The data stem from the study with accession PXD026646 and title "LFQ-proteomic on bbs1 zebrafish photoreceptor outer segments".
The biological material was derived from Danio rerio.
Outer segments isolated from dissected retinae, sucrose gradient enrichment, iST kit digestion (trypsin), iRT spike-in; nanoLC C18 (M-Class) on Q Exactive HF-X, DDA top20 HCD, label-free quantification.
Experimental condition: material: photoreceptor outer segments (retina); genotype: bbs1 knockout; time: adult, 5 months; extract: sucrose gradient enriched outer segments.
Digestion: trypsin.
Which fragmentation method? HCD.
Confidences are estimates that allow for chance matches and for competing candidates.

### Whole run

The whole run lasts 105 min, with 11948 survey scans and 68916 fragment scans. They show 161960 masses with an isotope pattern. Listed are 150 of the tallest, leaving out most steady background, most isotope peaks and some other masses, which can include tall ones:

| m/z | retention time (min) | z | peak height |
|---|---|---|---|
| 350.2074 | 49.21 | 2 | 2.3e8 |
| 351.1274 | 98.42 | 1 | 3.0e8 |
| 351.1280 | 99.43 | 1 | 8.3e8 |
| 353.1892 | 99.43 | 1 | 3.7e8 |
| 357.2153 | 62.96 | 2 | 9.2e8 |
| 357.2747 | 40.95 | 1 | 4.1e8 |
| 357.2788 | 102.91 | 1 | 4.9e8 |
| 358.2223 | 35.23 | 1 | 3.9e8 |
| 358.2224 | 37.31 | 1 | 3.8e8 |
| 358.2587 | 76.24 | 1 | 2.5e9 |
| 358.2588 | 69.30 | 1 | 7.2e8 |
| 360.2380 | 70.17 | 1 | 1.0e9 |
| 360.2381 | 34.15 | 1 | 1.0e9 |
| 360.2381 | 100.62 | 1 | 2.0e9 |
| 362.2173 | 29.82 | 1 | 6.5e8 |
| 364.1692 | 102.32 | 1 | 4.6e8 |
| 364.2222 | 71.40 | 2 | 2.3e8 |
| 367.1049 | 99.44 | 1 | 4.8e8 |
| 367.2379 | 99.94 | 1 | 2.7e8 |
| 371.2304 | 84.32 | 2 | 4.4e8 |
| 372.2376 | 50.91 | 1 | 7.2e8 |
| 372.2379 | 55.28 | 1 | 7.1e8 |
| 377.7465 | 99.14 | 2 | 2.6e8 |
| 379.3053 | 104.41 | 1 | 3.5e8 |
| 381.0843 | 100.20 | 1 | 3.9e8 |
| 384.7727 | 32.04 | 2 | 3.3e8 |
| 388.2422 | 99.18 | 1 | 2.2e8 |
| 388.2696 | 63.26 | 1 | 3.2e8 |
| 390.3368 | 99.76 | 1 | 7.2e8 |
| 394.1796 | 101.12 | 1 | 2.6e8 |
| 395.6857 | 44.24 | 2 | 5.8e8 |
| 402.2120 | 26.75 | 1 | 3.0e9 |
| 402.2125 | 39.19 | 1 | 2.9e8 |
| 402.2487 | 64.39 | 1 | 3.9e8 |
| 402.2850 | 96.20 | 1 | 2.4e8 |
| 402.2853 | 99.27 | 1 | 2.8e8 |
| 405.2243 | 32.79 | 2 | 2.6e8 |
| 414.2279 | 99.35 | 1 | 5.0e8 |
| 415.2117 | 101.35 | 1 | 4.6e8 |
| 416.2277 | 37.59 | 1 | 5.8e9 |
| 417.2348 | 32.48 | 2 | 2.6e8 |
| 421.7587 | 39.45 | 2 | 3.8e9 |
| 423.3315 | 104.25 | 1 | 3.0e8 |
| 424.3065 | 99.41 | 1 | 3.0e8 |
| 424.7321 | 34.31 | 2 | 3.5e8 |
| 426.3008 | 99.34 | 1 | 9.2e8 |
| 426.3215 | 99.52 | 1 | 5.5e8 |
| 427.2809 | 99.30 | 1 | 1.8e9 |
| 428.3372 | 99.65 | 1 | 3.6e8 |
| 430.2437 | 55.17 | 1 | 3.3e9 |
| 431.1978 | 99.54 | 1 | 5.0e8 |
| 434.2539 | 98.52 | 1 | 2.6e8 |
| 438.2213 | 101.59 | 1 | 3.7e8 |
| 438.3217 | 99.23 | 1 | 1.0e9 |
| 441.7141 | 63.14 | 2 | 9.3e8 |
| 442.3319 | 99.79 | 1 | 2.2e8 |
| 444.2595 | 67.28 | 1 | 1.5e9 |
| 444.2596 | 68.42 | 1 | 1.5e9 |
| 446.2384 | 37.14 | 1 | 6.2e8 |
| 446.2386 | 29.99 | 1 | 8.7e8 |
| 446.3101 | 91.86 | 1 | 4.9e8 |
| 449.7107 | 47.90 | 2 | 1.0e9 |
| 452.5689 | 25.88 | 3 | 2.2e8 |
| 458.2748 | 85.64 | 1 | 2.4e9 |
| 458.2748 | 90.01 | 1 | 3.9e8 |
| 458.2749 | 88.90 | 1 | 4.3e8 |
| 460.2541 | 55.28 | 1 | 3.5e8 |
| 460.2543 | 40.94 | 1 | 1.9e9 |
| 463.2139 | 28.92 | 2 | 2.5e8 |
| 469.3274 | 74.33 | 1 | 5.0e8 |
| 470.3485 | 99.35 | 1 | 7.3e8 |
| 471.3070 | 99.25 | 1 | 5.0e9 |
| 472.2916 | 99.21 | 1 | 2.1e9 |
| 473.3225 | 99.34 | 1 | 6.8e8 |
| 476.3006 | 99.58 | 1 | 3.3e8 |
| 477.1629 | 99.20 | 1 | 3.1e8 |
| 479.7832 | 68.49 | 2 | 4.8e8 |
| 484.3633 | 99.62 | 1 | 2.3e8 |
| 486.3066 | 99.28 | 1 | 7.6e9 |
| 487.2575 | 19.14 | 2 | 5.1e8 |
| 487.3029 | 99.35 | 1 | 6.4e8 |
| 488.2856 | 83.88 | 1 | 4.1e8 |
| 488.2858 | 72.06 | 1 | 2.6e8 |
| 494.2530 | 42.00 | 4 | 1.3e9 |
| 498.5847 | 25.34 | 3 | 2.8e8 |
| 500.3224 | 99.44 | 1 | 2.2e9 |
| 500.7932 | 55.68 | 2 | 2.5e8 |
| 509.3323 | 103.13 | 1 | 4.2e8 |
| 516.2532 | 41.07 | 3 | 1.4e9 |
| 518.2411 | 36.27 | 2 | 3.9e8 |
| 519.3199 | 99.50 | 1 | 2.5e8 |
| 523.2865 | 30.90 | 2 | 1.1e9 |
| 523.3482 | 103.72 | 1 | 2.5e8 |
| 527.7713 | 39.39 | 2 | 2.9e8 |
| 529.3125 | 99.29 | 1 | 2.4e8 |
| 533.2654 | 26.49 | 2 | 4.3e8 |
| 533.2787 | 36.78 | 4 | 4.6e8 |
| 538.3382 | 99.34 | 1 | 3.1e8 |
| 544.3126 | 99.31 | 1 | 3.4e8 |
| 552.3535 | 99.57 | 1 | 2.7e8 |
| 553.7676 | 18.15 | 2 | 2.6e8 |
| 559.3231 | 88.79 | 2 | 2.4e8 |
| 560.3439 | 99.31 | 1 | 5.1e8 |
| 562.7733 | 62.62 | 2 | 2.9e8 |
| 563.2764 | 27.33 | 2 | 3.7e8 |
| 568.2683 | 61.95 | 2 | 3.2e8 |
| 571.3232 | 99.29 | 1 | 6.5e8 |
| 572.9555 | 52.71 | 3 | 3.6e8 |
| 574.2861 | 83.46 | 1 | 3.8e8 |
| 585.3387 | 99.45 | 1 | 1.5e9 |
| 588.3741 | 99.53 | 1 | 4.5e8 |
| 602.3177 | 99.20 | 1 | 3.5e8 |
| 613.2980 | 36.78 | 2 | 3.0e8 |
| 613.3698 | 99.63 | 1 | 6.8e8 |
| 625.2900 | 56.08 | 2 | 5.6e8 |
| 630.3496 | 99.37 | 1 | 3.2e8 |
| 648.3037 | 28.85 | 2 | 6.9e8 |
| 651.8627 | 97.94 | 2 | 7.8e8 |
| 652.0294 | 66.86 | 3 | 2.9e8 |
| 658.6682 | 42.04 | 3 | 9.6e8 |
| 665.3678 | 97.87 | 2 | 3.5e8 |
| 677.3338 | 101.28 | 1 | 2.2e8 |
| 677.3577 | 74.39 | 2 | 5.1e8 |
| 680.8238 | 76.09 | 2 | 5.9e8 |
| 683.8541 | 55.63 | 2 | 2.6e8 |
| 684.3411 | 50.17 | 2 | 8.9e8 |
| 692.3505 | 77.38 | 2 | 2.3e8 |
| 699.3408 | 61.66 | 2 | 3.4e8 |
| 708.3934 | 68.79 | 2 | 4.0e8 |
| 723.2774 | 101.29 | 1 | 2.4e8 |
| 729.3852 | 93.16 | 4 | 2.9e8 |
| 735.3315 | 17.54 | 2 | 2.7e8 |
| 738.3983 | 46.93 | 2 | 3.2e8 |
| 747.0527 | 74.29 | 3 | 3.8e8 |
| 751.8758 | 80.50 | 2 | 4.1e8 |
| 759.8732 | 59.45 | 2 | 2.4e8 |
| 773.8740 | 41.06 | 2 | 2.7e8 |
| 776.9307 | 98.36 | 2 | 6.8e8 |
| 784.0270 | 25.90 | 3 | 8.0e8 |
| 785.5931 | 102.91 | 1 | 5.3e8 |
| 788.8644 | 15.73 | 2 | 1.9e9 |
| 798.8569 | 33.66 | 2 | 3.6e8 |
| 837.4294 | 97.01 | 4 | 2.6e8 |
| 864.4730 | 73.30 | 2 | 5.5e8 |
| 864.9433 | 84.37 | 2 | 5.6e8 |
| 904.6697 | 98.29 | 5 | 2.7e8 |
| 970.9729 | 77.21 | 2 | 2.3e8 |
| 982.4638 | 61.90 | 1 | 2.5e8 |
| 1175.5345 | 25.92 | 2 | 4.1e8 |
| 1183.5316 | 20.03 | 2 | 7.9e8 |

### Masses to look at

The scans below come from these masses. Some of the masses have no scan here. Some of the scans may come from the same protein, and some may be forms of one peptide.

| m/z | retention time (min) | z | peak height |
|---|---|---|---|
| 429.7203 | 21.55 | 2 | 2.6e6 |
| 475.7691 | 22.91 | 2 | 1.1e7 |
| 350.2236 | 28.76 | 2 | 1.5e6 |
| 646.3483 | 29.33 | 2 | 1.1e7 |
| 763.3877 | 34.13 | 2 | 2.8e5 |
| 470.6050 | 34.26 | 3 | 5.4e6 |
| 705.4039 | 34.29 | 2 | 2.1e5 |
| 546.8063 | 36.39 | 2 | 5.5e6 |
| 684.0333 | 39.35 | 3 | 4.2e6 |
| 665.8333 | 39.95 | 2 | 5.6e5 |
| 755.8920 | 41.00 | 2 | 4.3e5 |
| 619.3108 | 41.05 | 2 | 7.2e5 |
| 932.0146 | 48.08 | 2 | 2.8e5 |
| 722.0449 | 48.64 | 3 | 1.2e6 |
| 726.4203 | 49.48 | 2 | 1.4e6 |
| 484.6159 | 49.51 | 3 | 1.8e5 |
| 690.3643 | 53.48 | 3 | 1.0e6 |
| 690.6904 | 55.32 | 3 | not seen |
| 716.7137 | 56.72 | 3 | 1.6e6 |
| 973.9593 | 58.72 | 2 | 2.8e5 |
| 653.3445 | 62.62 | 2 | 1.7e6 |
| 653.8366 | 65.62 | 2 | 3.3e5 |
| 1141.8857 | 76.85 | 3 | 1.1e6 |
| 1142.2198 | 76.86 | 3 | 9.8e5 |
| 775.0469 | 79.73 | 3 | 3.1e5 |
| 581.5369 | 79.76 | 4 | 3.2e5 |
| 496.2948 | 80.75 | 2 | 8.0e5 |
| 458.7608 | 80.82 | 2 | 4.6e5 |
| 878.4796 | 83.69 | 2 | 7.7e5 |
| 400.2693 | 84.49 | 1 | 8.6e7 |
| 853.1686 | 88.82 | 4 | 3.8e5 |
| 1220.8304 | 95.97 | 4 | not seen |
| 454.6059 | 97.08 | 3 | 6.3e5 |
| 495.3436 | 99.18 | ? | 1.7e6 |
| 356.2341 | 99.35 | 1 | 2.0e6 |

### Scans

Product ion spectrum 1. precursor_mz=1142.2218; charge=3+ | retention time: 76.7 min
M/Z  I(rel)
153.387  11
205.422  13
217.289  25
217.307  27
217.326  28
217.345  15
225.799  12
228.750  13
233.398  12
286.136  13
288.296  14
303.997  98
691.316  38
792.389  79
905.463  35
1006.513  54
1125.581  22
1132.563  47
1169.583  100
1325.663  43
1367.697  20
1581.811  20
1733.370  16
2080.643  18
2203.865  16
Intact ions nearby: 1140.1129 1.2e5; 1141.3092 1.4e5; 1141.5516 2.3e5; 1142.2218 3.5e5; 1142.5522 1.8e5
Peak annotations: y7+ at 792.39, y8+ at 905.46, y9+ at 1006.51, y10+ at 1169.58, y12+ at 1325.66, b11+ at 1125.58, b13+ at 1367.70
Plausible peptides:
#1 AALNTGM(+15.99)SHLILENVGESDEGVYTITSNQNTK selected as M+2 (0.60)
#2 anything else (0.40)

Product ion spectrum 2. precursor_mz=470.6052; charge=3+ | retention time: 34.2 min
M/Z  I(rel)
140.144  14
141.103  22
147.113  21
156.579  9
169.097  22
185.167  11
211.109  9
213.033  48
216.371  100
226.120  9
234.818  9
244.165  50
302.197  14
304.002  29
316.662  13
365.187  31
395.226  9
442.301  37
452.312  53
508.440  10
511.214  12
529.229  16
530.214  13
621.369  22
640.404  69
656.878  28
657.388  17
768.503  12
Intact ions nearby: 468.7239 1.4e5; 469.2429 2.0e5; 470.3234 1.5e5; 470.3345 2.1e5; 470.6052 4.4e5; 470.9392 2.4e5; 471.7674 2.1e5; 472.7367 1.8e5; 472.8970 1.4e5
Peak annotations: y1+ at 147.11, y4+ at 442.30, y6+ at 640.40, y7+ at 768.50, y12++ at 621.37, y13++ at 656.88, b2+ at 169.10, b6+ at 529.23, b6-H2O+ at 511.21, a2+ at 141.10
Plausible peptides:
#1 PASASDLKPTPVVK (0.99)

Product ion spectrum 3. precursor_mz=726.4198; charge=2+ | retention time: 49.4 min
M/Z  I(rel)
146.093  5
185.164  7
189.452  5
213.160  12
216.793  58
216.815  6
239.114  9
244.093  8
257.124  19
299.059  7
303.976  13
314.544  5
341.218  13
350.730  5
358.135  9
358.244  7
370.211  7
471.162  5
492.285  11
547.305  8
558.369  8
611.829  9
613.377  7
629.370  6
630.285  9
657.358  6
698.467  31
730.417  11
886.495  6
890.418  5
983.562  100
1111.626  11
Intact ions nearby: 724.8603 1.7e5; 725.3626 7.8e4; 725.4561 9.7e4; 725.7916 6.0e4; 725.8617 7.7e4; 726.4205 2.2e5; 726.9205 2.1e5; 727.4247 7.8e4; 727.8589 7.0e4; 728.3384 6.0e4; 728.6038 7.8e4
Peak annotations: y7+ at 629.37, y8+ at 730.42, y10+ at 886.50, y11+ at 983.56, y11++ at 492.29, y12+ at 1111.63, b2+ at 213.16, b3+ at 341.22, y12-H2O++ at 547.31, y13-NH3++ at 611.83, a2+ at 185.16, internal-QQ at 257.12, internal-LQQ at 370.21
Plausible peptides:
#1 VLQQPGVTAAGVGVR (0.90)

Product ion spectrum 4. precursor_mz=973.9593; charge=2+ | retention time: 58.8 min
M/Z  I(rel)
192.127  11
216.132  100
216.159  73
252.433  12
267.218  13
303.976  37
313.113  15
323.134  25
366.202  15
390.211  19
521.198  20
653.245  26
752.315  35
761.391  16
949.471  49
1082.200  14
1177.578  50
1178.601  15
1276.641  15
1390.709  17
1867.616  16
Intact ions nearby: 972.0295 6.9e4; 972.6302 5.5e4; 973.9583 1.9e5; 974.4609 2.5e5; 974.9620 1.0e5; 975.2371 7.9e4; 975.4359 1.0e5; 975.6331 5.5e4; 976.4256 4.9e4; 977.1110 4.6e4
Peak annotations: y3+ at 390.21, y8+ at 761.39, y10+ at 949.47, y12+ at 1177.58, y13+ at 1276.64, b3-H2O+ at 323.13, b6-H2O+ at 653.25, b7-H2O+ at 752.32
Plausible peptides:
#1 EPNSENVDISTGGGVTGWK (0.90)

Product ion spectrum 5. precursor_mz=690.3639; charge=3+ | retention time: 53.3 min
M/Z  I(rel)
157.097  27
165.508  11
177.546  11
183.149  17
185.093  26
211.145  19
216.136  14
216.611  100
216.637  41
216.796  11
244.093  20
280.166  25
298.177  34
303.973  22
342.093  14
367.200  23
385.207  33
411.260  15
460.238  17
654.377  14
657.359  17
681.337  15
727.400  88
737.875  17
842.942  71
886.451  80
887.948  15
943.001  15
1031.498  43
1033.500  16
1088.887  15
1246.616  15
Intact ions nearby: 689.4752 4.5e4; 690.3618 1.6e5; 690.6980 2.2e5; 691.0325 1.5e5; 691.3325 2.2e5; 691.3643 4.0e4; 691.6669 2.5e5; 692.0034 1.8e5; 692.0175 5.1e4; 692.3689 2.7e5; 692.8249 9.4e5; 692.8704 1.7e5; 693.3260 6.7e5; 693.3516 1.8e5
Peak annotations: y4+ at 460.24, y10+ at 1031.50, y12+ at 1246.62, y13++ at 681.34, y14++ at 737.88, y16++ at 842.94, y17++ at 886.45, y18++ at 943.00, b2+ at 185.09, b3+ at 298.18, b4+ at 385.21, y2-H2O+ at 216.14, b3-H2O+ at 280.17, b4-H2O+ at 367.20, a2+ at 157.10, internal-PI-CO at 183.15, internal-PI at 211.15, internal-ISPI at 411.26
Plausible peptides:
#1 SPISPILDSKPTTNGTPESK (0.90)

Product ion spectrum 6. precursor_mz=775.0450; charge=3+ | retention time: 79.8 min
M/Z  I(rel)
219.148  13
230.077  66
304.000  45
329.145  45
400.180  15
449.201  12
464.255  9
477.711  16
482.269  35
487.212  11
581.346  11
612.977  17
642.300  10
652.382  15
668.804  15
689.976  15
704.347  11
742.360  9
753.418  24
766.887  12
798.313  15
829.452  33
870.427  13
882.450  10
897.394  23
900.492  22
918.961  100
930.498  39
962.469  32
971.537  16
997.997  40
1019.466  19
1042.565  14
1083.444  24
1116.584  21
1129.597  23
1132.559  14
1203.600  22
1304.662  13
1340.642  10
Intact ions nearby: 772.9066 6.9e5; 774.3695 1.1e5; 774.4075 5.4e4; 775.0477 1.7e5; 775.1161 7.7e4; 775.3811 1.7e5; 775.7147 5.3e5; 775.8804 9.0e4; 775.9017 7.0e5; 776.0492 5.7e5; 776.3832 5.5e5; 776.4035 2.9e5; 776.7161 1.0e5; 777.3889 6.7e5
Peak annotations: y9+ at 1019.47, y10+ at 1132.56, y11+ at 1203.60, y12+ at 1340.64, y17++ at 870.43, y18++ at 918.96, y19++ at 962.47, y20++ at 998.00, b2+ at 230.08, b3+ at 329.15, b4+ at 400.18, b5+ at 487.21, b14+ at 1304.66
Plausible peptides:
#1 DNVASPGGATIHALHVMESGGFR (0.90)
Likely interfering peptide: HSDVNMNVGELSAAFTAVPTHK (3+), giving y4+ at 482.27, b7+ at 798.31, y8+ at 900.49, y10+ at 1042.57, b10+ at 1083.44, y11+ at 1129.60

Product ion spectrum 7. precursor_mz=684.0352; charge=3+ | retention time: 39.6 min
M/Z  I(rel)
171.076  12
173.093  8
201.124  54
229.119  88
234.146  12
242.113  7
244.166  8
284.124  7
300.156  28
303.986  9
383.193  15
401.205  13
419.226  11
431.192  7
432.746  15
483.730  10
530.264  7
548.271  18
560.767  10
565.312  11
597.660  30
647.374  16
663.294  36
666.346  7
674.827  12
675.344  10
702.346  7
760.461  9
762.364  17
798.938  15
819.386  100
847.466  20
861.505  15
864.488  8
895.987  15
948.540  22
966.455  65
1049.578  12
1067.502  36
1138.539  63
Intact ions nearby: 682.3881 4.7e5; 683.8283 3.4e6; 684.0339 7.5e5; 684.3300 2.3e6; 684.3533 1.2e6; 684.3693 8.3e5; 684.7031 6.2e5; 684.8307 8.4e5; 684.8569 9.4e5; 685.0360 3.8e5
Peak annotations: y2+ at 244.17, y8+ at 864.49, y8++ at 432.75, y15++ at 798.94, y16++ at 847.47, y17++ at 895.99, y17+++ at 597.66, b2-H2O+ at 171.08, b3-H2O+ at 242.11
Plausible peptides:
#1 STAPPPPSPEPKPPVTPEPK (0.85)
#2 anything else (0.15)

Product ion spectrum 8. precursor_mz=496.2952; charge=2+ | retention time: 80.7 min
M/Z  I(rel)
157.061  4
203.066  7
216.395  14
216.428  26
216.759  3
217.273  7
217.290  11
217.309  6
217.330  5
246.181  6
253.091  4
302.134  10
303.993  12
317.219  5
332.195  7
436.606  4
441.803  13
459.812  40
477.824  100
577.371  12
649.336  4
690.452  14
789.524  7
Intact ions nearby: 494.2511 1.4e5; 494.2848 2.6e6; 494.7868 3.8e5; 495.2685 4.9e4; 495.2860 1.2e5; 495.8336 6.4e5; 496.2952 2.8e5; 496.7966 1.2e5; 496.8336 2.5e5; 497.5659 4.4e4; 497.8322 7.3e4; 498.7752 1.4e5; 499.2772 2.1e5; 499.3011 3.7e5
Peak annotations: y2+ at 246.18, y3+ at 317.22, y5+ at 577.37, y6+ at 690.45, y7+ at 789.52, b2+ at 203.07, b3+ at 302.13
Plausible peptides:
#1 SDVLFLAVK (0.99)

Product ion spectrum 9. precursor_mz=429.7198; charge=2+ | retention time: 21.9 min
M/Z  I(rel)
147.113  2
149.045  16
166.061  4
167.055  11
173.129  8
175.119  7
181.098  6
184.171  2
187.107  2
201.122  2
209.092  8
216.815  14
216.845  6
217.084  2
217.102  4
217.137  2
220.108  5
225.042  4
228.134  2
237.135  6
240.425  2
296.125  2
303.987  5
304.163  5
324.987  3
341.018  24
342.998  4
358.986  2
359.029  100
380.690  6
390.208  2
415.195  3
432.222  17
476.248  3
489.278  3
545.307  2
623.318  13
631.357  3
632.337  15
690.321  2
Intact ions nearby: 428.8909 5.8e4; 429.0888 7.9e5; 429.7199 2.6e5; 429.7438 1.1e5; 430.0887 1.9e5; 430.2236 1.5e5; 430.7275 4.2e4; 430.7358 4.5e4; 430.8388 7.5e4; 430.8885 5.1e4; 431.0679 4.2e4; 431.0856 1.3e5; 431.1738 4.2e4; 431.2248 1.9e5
Peak annotations: y1+ at 175.12, y2+ at 304.16, y3+ at 432.22, y4+ at 545.31, y5+ at 632.34, y3-NH3+ at 415.20, b2-H2O+ at 209.09, b3-H2O+ at 296.13
Plausible peptides:
#1 EPSLQER (0.95)

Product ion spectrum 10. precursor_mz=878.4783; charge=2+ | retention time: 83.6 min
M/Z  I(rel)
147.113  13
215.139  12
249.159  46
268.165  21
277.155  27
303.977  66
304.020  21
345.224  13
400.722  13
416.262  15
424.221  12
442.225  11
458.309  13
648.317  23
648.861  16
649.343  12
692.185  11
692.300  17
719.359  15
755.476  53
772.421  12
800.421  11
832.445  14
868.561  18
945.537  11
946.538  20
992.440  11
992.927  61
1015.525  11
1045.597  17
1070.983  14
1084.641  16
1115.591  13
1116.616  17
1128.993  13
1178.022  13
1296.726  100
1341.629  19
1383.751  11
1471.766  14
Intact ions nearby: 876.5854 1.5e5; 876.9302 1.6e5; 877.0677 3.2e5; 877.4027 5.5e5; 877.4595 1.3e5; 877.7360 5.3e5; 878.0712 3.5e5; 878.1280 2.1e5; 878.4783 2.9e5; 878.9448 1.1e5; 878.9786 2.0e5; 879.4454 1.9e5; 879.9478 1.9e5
Peak annotations: y3+ at 345.22, y4+ at 458.31, y7+ at 755.48, y8+ at 868.56, y10+ at 1084.64, y12+ at 1296.73, y12++ at 648.86, y13+ at 1383.75, b2+ at 215.14, b3-H2O+ at 268.17, b5-H2O+ at 442.23
Plausible peptides:
#1 ITASSPDTDLPTVIGLR (0.99)
Likely interfering peptide: KGGTVTAANASGVSDGAAAVIIASEDAVK (3+), giving y1+ at 147.11, y6+ at 648.32, y7+ at 719.36, b9+ at 800.42, y8+ at 832.45

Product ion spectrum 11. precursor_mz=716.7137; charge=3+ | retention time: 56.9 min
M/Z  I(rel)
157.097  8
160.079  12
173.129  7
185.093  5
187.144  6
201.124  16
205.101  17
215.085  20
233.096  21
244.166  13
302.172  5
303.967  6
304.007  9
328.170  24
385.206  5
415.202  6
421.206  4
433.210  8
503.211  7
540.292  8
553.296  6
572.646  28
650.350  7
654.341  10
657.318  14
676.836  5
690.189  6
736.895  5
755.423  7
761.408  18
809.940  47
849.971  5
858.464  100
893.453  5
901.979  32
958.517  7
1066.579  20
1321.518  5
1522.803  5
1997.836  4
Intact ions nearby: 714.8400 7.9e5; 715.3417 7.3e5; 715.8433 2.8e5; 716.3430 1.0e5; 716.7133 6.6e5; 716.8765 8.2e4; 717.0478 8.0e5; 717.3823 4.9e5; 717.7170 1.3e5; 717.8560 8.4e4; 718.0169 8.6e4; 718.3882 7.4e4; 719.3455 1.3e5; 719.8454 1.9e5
Peak annotations: y2+ at 244.17, y6+ at 654.34, y10+ at 1066.58, y14++ at 761.41, y15++ at 809.94, y16++ at 858.46, y17++ at 901.98, y18++ at 958.52, b2+ at 233.10, b4+ at 433.21, b2-H2O+ at 215.09, b3-H2O+ at 328.17, b4-H2O+ at 415.20, a2+ at 205.10, internal-SP-CO at 157.10, internal-IS-CO at 173.13, internal-SP at 185.09, internal-IS at 201.12, internal-TIS at 302.17, internal-PPPE at 421.21, internal-PPETK at 553.30, internal-PPPETK at 650.35
Plausible peptides:
#1 MTISPPPETKPTLTPSPEPK (0.90)

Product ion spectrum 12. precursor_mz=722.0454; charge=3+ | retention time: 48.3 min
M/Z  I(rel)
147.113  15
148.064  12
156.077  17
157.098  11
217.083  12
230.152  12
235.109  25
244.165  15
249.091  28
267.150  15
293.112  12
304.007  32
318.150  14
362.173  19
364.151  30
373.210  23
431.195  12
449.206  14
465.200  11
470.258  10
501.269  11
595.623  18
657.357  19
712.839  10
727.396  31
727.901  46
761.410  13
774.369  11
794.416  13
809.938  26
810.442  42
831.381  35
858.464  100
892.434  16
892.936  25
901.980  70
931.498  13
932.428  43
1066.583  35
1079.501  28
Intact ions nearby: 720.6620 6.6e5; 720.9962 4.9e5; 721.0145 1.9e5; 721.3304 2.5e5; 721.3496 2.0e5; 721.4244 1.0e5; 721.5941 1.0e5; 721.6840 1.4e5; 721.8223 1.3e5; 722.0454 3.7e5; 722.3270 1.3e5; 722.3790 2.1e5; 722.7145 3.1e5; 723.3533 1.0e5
Compared with scan 11, this peptide measures about 16.00 Da heavier. The peaks in common include scan 11's y2+, y10+, y14++, y15++, y16++ and y17++. Moved by the same mass: that scan's b2+ to 249.09, b4+ to 449.21.
Peak annotations: y1+ at 147.11, y2+ at 244.17, y3+ at 373.21, y4+ at 470.26, y10+ at 1066.58, y14++ at 761.41, y15++ at 809.94, y16++ at 858.46, y17++ at 901.98, b2+ at 249.09, b3+ at 362.17, b4+ at 449.21, b4-H2O+ at 431.20, internal-TK at 230.15, y15++ 13C at 810.44
Plausible peptides:
#1 M(+15.99)TISPPPETKPTLTPSPEPK (0.99)

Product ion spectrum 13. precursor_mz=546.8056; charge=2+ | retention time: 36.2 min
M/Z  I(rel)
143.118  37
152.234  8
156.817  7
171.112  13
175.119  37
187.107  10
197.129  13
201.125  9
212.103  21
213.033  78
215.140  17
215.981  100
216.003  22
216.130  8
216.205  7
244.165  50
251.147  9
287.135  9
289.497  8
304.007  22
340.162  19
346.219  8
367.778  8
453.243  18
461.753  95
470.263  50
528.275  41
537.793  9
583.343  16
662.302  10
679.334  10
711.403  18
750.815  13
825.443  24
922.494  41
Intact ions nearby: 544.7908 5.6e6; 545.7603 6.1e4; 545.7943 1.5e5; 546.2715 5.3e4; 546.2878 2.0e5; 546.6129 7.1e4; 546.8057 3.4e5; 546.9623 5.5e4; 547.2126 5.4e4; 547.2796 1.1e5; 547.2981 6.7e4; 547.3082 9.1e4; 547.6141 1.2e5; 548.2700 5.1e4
Peak annotations: y2+ at 244.17, y4+ at 470.26, y5+ at 583.34, y6+ at 711.40, y7+ at 825.44, y8+ at 922.49, y8++ at 461.75, b2+ at 171.11, a2+ at 143.12, prec-H2O++ at 537.79, internal-VP at 197.13, internal-PN at 212.10, internal-PNQ at 340.16, internal-PNQI at 453.24, internal-PNQIPE at 679.33
Plausible peptides:
#1 AVPNQIPEPK (0.99)

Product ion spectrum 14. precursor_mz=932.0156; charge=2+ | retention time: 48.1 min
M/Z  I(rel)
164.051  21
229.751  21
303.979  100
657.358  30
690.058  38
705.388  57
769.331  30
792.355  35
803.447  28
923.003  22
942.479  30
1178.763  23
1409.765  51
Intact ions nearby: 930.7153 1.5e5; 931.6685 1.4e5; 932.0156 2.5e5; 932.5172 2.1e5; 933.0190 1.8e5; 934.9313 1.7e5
Peak annotations: y6+ at 657.36, y13+ at 1409.77, y13++ at 705.39, y15++ at 803.45, prec-H2O++ at 923.00
Plausible peptides:
#1 AVSPVPELKPTSPTPQSK (0.60)
#2 anything else (0.40)

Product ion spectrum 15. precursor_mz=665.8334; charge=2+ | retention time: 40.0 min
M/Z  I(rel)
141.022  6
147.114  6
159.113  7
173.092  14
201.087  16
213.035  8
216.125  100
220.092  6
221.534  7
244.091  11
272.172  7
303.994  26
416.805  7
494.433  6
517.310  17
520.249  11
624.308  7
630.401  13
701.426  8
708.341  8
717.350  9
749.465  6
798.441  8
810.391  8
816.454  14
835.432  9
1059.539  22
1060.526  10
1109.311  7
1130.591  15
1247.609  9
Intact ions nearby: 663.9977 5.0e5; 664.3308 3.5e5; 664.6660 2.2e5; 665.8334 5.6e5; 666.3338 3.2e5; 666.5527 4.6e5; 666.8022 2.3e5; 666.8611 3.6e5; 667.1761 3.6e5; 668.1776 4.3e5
Peak annotations: y4+ at 517.31, y5+ at 630.40, y6+ at 701.43, y7+ at 816.45, y10+ at 1059.54, y11+ at 1130.59, b2+ at 201.09, y7-H2O+ at 798.44, a2+ at 173.09, internal-GGE at 244.09
Plausible peptides:
#1 AEAGGEDAILQTR (0.99)

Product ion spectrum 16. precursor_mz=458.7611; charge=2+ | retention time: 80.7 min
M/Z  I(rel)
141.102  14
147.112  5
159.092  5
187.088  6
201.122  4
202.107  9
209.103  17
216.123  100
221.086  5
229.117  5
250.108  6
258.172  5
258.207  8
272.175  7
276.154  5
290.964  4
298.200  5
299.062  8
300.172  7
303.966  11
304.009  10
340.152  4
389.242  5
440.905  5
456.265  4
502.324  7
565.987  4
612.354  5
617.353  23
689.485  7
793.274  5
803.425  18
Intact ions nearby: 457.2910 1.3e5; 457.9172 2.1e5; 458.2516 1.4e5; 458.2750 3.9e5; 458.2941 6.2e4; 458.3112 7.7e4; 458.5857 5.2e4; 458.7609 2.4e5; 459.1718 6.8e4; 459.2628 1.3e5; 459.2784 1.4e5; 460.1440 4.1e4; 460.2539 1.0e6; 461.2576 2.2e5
Peak annotations: y1+ at 147.11, y2+ at 276.15, y3+ at 389.24, y4+ at 502.32, y5+ at 617.35, y6+ at 803.43, b2+ at 300.17, a2+ at 272.18, immonium W at 159.09
Plausible peptides:
#1 LWDLLEK (0.90)

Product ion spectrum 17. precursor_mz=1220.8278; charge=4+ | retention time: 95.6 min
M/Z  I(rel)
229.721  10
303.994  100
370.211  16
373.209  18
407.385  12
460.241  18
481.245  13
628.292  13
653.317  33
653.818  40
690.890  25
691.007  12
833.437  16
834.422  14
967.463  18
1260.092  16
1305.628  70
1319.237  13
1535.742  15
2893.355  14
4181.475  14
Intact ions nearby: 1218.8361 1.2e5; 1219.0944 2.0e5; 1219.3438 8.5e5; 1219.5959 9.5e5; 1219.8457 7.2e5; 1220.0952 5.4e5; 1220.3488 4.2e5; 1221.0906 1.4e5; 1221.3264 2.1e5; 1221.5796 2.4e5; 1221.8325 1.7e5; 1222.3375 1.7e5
Peak annotations: no ion series assigned
Plausible peptides: no confident match

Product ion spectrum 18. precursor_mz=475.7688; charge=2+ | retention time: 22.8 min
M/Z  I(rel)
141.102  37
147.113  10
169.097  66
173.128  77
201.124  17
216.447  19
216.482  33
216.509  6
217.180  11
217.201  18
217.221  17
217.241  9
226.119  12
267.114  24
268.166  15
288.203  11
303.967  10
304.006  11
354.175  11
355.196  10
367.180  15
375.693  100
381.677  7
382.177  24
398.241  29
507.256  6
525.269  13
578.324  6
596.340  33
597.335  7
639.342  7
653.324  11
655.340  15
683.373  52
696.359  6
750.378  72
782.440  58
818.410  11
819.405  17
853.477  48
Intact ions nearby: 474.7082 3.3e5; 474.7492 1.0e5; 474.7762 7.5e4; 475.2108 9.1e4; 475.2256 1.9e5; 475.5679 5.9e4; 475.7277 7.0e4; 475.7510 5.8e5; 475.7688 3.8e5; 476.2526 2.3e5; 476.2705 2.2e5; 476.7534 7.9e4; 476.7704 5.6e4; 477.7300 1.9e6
Peak annotations: y1+ at 147.11, y4+ at 398.24, y6+ at 596.34, y7+ at 683.37, y8+ at 782.44, y9+ at 853.48, b2+ at 169.10, b3+ at 268.17, b4+ at 355.20, y6-H2O+ at 578.32, a2+ at 141.10
Plausible peptides:
#1 PAVSPTPGPK (0.99)

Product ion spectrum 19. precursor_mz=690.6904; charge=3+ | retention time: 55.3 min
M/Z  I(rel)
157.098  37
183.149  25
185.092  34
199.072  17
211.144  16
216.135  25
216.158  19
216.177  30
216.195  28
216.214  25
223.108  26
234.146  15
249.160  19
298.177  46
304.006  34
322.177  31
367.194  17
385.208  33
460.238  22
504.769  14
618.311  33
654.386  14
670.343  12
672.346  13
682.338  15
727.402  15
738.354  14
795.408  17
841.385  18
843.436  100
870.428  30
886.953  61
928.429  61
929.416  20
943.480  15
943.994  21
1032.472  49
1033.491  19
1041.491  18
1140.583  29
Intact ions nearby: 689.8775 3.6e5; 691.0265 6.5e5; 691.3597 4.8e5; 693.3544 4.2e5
Relative to scan 5, the neutral mass is about 0.98 Da heavier. Recurring here: that scan's b2+, b3+, b4+ and y4+. Shifted by that mass, divided by the ion's charge: scan 5's y10+ to 1032.47, y14++ to 738.35, y16++ to 843.44, y17++ to 886.95, y18++ to 943.48.
Peak annotations: y2+ at 234.15, y4+ at 460.24, y6+ at 618.31, y10+ at 1032.47, y14++ at 738.35, y16++ at 843.44, y17++ at 886.95, y18++ at 943.48, b2+ at 185.09, b3+ at 298.18, b4+ at 385.21, y2-H2O+ at 216.14, b4-H2O+ at 367.19, a2+ at 157.10, internal-PI-CO at 183.15, internal-PI at 211.14, internal-PILDSK at 654.39
Plausible peptides:
#1 SPISPILDSKPTTN(+0.98)GTPESK (0.85)
#2 anything else (0.15)

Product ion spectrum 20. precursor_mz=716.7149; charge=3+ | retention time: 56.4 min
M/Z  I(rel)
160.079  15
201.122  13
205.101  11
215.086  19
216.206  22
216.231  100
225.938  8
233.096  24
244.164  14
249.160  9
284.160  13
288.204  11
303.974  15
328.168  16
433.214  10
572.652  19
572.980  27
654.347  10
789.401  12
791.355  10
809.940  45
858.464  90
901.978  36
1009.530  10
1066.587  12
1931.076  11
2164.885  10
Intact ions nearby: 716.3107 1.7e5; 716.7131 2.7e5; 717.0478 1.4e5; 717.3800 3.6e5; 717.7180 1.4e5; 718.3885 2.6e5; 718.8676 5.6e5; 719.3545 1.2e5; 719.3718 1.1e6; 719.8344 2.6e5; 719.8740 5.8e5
The same precursor as scan 11. The peaks in common include scan 11's b2+, b4+, y2+, y6+, y10+, y15++, y16++ and y17++.
Peak annotations: y2+ at 244.16, y6+ at 654.35, y10+ at 1066.59, y15++ at 809.94, y16++ at 858.46, y17++ at 901.98, b2+ at 233.10, b4+ at 433.21, b2-H2O+ at 215.09, b3-H2O+ at 328.17, a2+ at 205.10, internal-IS at 201.12
Plausible peptides:
#1 MTISPPPETKPTLTPSPEPK (0.90)

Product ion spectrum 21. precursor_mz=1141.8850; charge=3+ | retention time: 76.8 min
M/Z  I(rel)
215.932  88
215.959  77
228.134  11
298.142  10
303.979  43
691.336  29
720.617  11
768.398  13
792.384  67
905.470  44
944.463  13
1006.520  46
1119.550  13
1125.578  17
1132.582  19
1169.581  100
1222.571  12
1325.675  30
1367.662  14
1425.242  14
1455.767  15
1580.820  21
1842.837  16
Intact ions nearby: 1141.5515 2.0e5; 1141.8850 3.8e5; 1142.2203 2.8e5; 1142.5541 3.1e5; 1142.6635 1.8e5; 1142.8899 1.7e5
Peak annotations: y6+ at 691.34, y7+ at 792.38, y8+ at 905.47, y9+ at 1006.52, y10+ at 1169.58, y12+ at 1325.68, y17+ at 1842.84, b11+ at 1125.58, b15+ at 1580.82, internal-LN at 228.13
Plausible peptides:
#1 AALNTGM(+15.99)SHLILENVGESDEGVYTITSNQNTK selected as M+1 (0.90)

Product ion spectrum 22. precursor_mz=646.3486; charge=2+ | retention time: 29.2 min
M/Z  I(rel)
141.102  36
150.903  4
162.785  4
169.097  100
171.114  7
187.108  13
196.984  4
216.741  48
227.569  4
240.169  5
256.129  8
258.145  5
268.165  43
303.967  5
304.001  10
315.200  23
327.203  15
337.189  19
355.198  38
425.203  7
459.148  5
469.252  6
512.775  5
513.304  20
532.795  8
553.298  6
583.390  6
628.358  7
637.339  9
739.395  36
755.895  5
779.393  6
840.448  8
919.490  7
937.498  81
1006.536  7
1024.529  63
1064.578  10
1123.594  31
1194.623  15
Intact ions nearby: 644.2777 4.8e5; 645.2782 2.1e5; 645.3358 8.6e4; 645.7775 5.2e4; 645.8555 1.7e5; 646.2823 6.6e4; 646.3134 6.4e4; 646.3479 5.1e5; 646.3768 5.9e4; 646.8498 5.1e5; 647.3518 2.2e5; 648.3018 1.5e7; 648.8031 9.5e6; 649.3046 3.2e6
Peak annotations: y3+ at 315.20, y5+ at 513.30, y7+ at 739.40, y8+ at 840.45, y9+ at 937.50, y9++ at 469.25, y10+ at 1024.53, y10++ at 512.78, y11+ at 1123.59, y12+ at 1194.62, b2+ at 169.10, b3+ at 268.17, b4+ at 355.20, b6+ at 553.30, b8+ at 779.39, y9-H2O+ at 919.49, y10-H2O+ at 1006.54, b4-H2O+ at 337.19, a2+ at 141.10, a3+ at 240.17, a4+ at 327.20, prec-H2O++ at 637.34, internal-AV at 171.11, internal-VS at 187.11, internal-AVS at 258.15, internal-PTPE at 425.20
Plausible peptides:
#1 PAVSPTPEPTPAK (0.99)

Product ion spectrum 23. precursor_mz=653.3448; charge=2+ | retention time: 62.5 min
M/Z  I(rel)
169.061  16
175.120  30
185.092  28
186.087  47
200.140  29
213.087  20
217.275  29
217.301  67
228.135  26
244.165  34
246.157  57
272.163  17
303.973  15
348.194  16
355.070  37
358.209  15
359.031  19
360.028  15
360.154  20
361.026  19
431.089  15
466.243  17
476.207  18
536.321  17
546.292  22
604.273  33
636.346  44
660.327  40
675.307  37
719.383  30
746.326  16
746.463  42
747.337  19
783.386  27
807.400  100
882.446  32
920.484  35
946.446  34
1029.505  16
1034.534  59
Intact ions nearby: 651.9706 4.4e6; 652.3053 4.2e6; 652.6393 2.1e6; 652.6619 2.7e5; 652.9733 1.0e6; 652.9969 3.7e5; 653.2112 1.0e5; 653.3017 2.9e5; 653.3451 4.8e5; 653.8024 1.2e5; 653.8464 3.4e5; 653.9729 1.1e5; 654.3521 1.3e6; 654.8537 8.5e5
Peak annotations: y2+ at 244.17, y3+ at 358.21, y5+ at 546.29, y6+ at 660.33, y7+ at 807.40, y8+ at 920.48, y9+ at 1034.53, b3+ at 272.16
Plausible peptides:
#1 TGINLFNSTNPK (0.99)
Likely interfering peptide: DPFYM(+15.99)GLYQR (2+), giving y1+ at 175.12, b2+ at 213.09, b3+ at 360.15, y3+ at 466.24, y5+ at 636.35, y6+ at 783.39, y7+ at 946.45

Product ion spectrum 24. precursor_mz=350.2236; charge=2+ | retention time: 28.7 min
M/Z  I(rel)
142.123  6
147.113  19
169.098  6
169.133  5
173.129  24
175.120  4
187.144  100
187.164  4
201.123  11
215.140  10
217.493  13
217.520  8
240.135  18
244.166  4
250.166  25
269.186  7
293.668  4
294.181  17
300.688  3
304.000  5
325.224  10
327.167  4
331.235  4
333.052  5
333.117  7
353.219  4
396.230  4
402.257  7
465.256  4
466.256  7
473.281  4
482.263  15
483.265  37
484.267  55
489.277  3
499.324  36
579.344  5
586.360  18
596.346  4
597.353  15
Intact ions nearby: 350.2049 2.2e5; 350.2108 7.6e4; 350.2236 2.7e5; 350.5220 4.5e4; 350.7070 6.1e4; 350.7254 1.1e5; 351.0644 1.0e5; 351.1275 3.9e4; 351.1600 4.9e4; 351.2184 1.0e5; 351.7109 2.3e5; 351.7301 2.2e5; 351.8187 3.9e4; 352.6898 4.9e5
Peak annotations: y1+ at 147.11, y3+ at 331.24, y5+ at 499.32, y5++ at 250.17, y6+ at 586.36, b2+ at 201.12, a2+ at 173.13, internal-PAA at 240.14, internal-SPAA at 327.17, internal-PAAI at 353.22
Plausible peptides:
#1 ISPAAIK (0.80)
#2 anything else (0.20)

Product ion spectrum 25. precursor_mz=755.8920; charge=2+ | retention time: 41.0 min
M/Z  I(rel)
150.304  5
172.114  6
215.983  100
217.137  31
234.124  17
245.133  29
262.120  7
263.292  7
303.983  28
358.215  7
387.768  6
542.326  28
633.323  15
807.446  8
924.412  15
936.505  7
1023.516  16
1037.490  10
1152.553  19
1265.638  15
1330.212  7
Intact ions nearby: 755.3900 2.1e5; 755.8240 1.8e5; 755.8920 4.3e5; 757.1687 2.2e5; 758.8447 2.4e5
Peak annotations: y5+ at 542.33, y7+ at 807.45, y9+ at 1023.52, y10+ at 1152.55, y11+ at 1265.64, y11++ at 633.32, b2+ at 245.13, b3+ at 358.22, a2+ at 217.14
Plausible peptides:
#1 MLLESEQHPGQLK selected as M+1 (0.99)

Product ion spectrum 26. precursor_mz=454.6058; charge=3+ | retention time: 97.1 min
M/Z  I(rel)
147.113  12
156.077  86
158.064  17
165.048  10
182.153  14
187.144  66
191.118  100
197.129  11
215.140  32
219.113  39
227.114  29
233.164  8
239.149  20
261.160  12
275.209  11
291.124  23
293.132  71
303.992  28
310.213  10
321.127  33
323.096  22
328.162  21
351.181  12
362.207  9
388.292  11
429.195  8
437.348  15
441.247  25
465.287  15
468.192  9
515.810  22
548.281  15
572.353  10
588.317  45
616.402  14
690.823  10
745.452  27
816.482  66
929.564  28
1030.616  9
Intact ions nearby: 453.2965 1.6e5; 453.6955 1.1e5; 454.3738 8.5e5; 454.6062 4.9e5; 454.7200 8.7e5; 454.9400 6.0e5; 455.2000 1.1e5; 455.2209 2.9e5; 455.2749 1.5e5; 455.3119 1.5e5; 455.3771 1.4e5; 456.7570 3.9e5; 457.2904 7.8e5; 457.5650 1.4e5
Peak annotations: y1+ at 147.11, y2+ at 275.21, y3+ at 388.29, y5+ at 616.40, y6+ at 745.45, y7+ at 816.48, y8+ at 929.56, y8++ at 465.29, y9+ at 1030.62, y9++ at 515.81, y10++ at 572.35, b2+ at 219.11, a2+ at 191.12, internal-FLT at 362.21, internal-LAED at 429.20
Plausible peptides:
#1 AFLTLAEDILKK (0.99)

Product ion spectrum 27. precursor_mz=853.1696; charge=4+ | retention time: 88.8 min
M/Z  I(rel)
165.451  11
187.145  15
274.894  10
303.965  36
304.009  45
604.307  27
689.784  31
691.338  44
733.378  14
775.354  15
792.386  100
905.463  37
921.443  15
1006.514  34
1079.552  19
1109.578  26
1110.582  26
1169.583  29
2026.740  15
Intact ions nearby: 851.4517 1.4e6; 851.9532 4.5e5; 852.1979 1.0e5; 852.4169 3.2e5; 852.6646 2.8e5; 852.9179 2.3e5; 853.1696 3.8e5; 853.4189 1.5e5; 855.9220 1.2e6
Peak annotations: y5+ at 604.31, y6+ at 691.34, y7+ at 792.39, y8+ at 905.46, y9+ at 1006.51, y10+ at 1169.58, b11+ at 1109.58, b14++ at 733.38, y7-NH3+ at 775.35, b11+ 13C at 1110.58
Plausible peptides:
#1 AALNTGMSHLILENVGESDEGVYTITSNQNTK selected as M+3 (0.90)

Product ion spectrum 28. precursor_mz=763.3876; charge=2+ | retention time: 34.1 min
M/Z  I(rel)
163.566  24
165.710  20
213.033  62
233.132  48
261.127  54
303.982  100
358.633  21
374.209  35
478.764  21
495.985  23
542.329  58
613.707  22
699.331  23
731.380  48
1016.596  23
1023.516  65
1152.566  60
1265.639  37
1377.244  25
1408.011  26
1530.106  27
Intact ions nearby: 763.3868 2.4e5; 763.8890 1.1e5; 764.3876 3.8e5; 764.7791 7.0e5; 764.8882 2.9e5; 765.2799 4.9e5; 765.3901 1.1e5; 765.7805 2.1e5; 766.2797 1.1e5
Peak annotations: y5+ at 542.33, y9+ at 1023.52, y10+ at 1152.57, y11+ at 1265.64, b2+ at 261.13, b3+ at 374.21, a2+ at 233.13
Plausible peptides:
#1 M(+15.99)LLESEQHPGQLK (0.90)

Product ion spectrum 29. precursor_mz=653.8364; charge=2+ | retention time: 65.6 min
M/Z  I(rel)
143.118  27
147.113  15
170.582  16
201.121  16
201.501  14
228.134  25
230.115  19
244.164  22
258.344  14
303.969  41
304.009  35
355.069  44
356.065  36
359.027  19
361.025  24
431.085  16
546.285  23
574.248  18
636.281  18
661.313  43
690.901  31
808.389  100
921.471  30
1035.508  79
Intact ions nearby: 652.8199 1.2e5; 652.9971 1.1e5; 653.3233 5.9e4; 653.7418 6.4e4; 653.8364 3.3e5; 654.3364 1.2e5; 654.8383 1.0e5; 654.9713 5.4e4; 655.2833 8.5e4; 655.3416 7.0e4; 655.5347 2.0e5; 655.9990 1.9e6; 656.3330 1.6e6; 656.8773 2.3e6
Against scan 23, the neutral mass is about 0.98 Da heavier. The peaks in common include scan 23's y2+ and y5+. Moved by the same mass: that scan's y6+ to 661.31, y7+ to 808.39, y8+ to 921.47, y9+ to 1035.51.
Peak annotations: y1+ at 147.11, y2+ at 244.16, y5+ at 546.29, y6+ at 661.31, y7+ at 808.39, y8+ at 921.47, y9+ at 1035.51, internal-IN at 228.13
Plausible peptides:
#1 TGINLFN(+0.98)STNPK (0.95)

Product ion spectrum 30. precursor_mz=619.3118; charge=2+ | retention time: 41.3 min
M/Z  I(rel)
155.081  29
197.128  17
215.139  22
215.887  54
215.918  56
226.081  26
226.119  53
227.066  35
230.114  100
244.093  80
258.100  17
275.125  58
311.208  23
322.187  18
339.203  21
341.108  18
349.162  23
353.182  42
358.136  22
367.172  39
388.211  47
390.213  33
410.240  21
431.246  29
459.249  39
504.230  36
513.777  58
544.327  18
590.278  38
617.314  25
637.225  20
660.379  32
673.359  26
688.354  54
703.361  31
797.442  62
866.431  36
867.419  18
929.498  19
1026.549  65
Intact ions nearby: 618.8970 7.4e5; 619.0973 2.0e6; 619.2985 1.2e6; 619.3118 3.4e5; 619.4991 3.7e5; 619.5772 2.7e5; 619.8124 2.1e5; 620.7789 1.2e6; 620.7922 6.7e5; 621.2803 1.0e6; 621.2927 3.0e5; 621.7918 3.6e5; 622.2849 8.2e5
Peak annotations: y5+ at 590.28, y6+ at 703.36, y7+ at 866.43, b3-H2O+ at 353.18, a2+ at 215.14
Plausible peptides:
#1 ELQYLADQEK selected as M+1 (0.75)
#2 anything else (0.25)

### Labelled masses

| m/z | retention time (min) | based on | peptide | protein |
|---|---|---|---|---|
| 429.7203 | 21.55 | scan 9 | EPSLQER | si:dkeyp-77h1.4 |
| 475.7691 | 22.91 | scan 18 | PAVSPTPGPK | si:dkeyp-77h1.4 |
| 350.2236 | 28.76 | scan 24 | ISPAAIK (uncertain) | pycr1a, if the peptide is right |
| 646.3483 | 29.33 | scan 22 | PAVSPTPEPTPAK | si:dkeyp-77h1.4 |
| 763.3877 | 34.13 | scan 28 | M(+15.99)LLESEQHPGQLK | pycr1a |
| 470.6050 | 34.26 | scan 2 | PASASDLKPTPVVK | si:dkeyp-77h1.4 |
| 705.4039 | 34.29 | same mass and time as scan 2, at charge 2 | PASASDLKPTPVVK | si:dkeyp-77h1.4 |
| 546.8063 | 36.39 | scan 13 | AVPNQIPEPK | si:dkeyp-77h1.4 |
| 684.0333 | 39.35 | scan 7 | STAPPPPSPEPKPPVTPEPK | si:dkeyp-77h1.4 |
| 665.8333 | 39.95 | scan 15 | AEAGGEDAILQTR | atg3 |
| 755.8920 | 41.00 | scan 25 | MLLESEQHPGQLK selected as M+1 | pycr1a |
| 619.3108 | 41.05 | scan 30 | ELQYLADQEK selected as M+1 (uncertain) | pycr1a, if the peptide is right |
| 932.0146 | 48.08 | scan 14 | AVSPVPELKPTSPTPQSK (uncertain) | si:dkeyp-77h1.4, if the peptide is right |
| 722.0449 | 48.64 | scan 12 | M(+15.99)TISPPPETKPTLTPSPEPK | si:dkeyp-77h1.4 |
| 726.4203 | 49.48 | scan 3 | VLQQPGVTAAGVGVR | pycr1a |
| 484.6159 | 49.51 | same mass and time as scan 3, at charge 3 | VLQQPGVTAAGVGVR | pycr1a |
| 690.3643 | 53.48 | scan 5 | SPISPILDSKPTTNGTPESK | si:dkeyp-77h1.4 |
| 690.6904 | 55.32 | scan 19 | SPISPILDSKPTTN(+0.98)GTPESK | si:dkeyp-77h1.4 |
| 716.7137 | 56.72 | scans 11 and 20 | MTISPPPETKPTLTPSPEPK | si:dkeyp-77h1.4 |
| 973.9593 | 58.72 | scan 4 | EPNSENVDISTGGGVTGWK | rab10 |
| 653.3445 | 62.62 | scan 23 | TGINLFNSTNPK | pycr1a |
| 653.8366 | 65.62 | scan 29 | TGINLFN(+0.98)STNPK | pycr1a |
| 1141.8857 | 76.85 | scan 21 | AALNTGM(+15.99)SHLILENVGESDEGVYTITSNQNTK selected as M+1 | si:dkeyp-77h1.4 |
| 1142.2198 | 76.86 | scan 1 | AALNTGM(+15.99)SHLILENVGESDEGVYTITSNQNTK selected as M+2 (uncertain) | si:dkeyp-77h1.4, if the peptide is right |
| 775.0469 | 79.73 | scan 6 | DNVASPGGATIHALHVMESGGFR | pycr1a |
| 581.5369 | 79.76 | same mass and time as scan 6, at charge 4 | DNVASPGGATIHALHVMESGGFR | pycr1a |
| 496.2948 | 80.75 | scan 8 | SDVLFLAVK | pycr1a |
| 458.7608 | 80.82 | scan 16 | LWDLLEK | - |
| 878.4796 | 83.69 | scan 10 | ITASSPDTDLPTVIGLR | pycr1a |
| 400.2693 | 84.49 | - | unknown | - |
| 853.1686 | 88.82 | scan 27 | AALNTGMSHLILENVGESDEGVYTITSNQNTK selected as M+3 | si:dkeyp-77h1.4 |
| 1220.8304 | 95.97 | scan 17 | unknown | - |
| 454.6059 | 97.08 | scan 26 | AFLTLAEDILKK | rab10 |
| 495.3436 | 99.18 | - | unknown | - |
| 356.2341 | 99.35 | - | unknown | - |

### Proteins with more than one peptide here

- Scans 2, 5, 7, 9, 11, 12, 13, 18, 19, 20, 21, 22 and 27: 9 peptides of Si:dkeyp-77h1.4 (si:dkeyp-77h1.4, A0ACD6B6G4). These scans cover residues 72-103, 410-416, 461-470, 478-511, 530-549, 595-607, 615-624 and 648-667 of its 731 residues. Scans 1 and 14 may belong here too.
- Scans 3, 6, 8, 10, 23, 25, 28 and 29: 6 peptides of Pyrroline-5-carboxylate reductase (pycr1a, Q6P971). These scans cover residues 30-46, 63-71, 216-251 and 290-316 of its 320 residues. Scans 24 and 30 may belong here too.
- Scans 4 and 26: 2 peptides of small monomeric GTPase (rab10, Q6DGV5). These scans cover residues 162-173 and 178-196 of its 201 residues.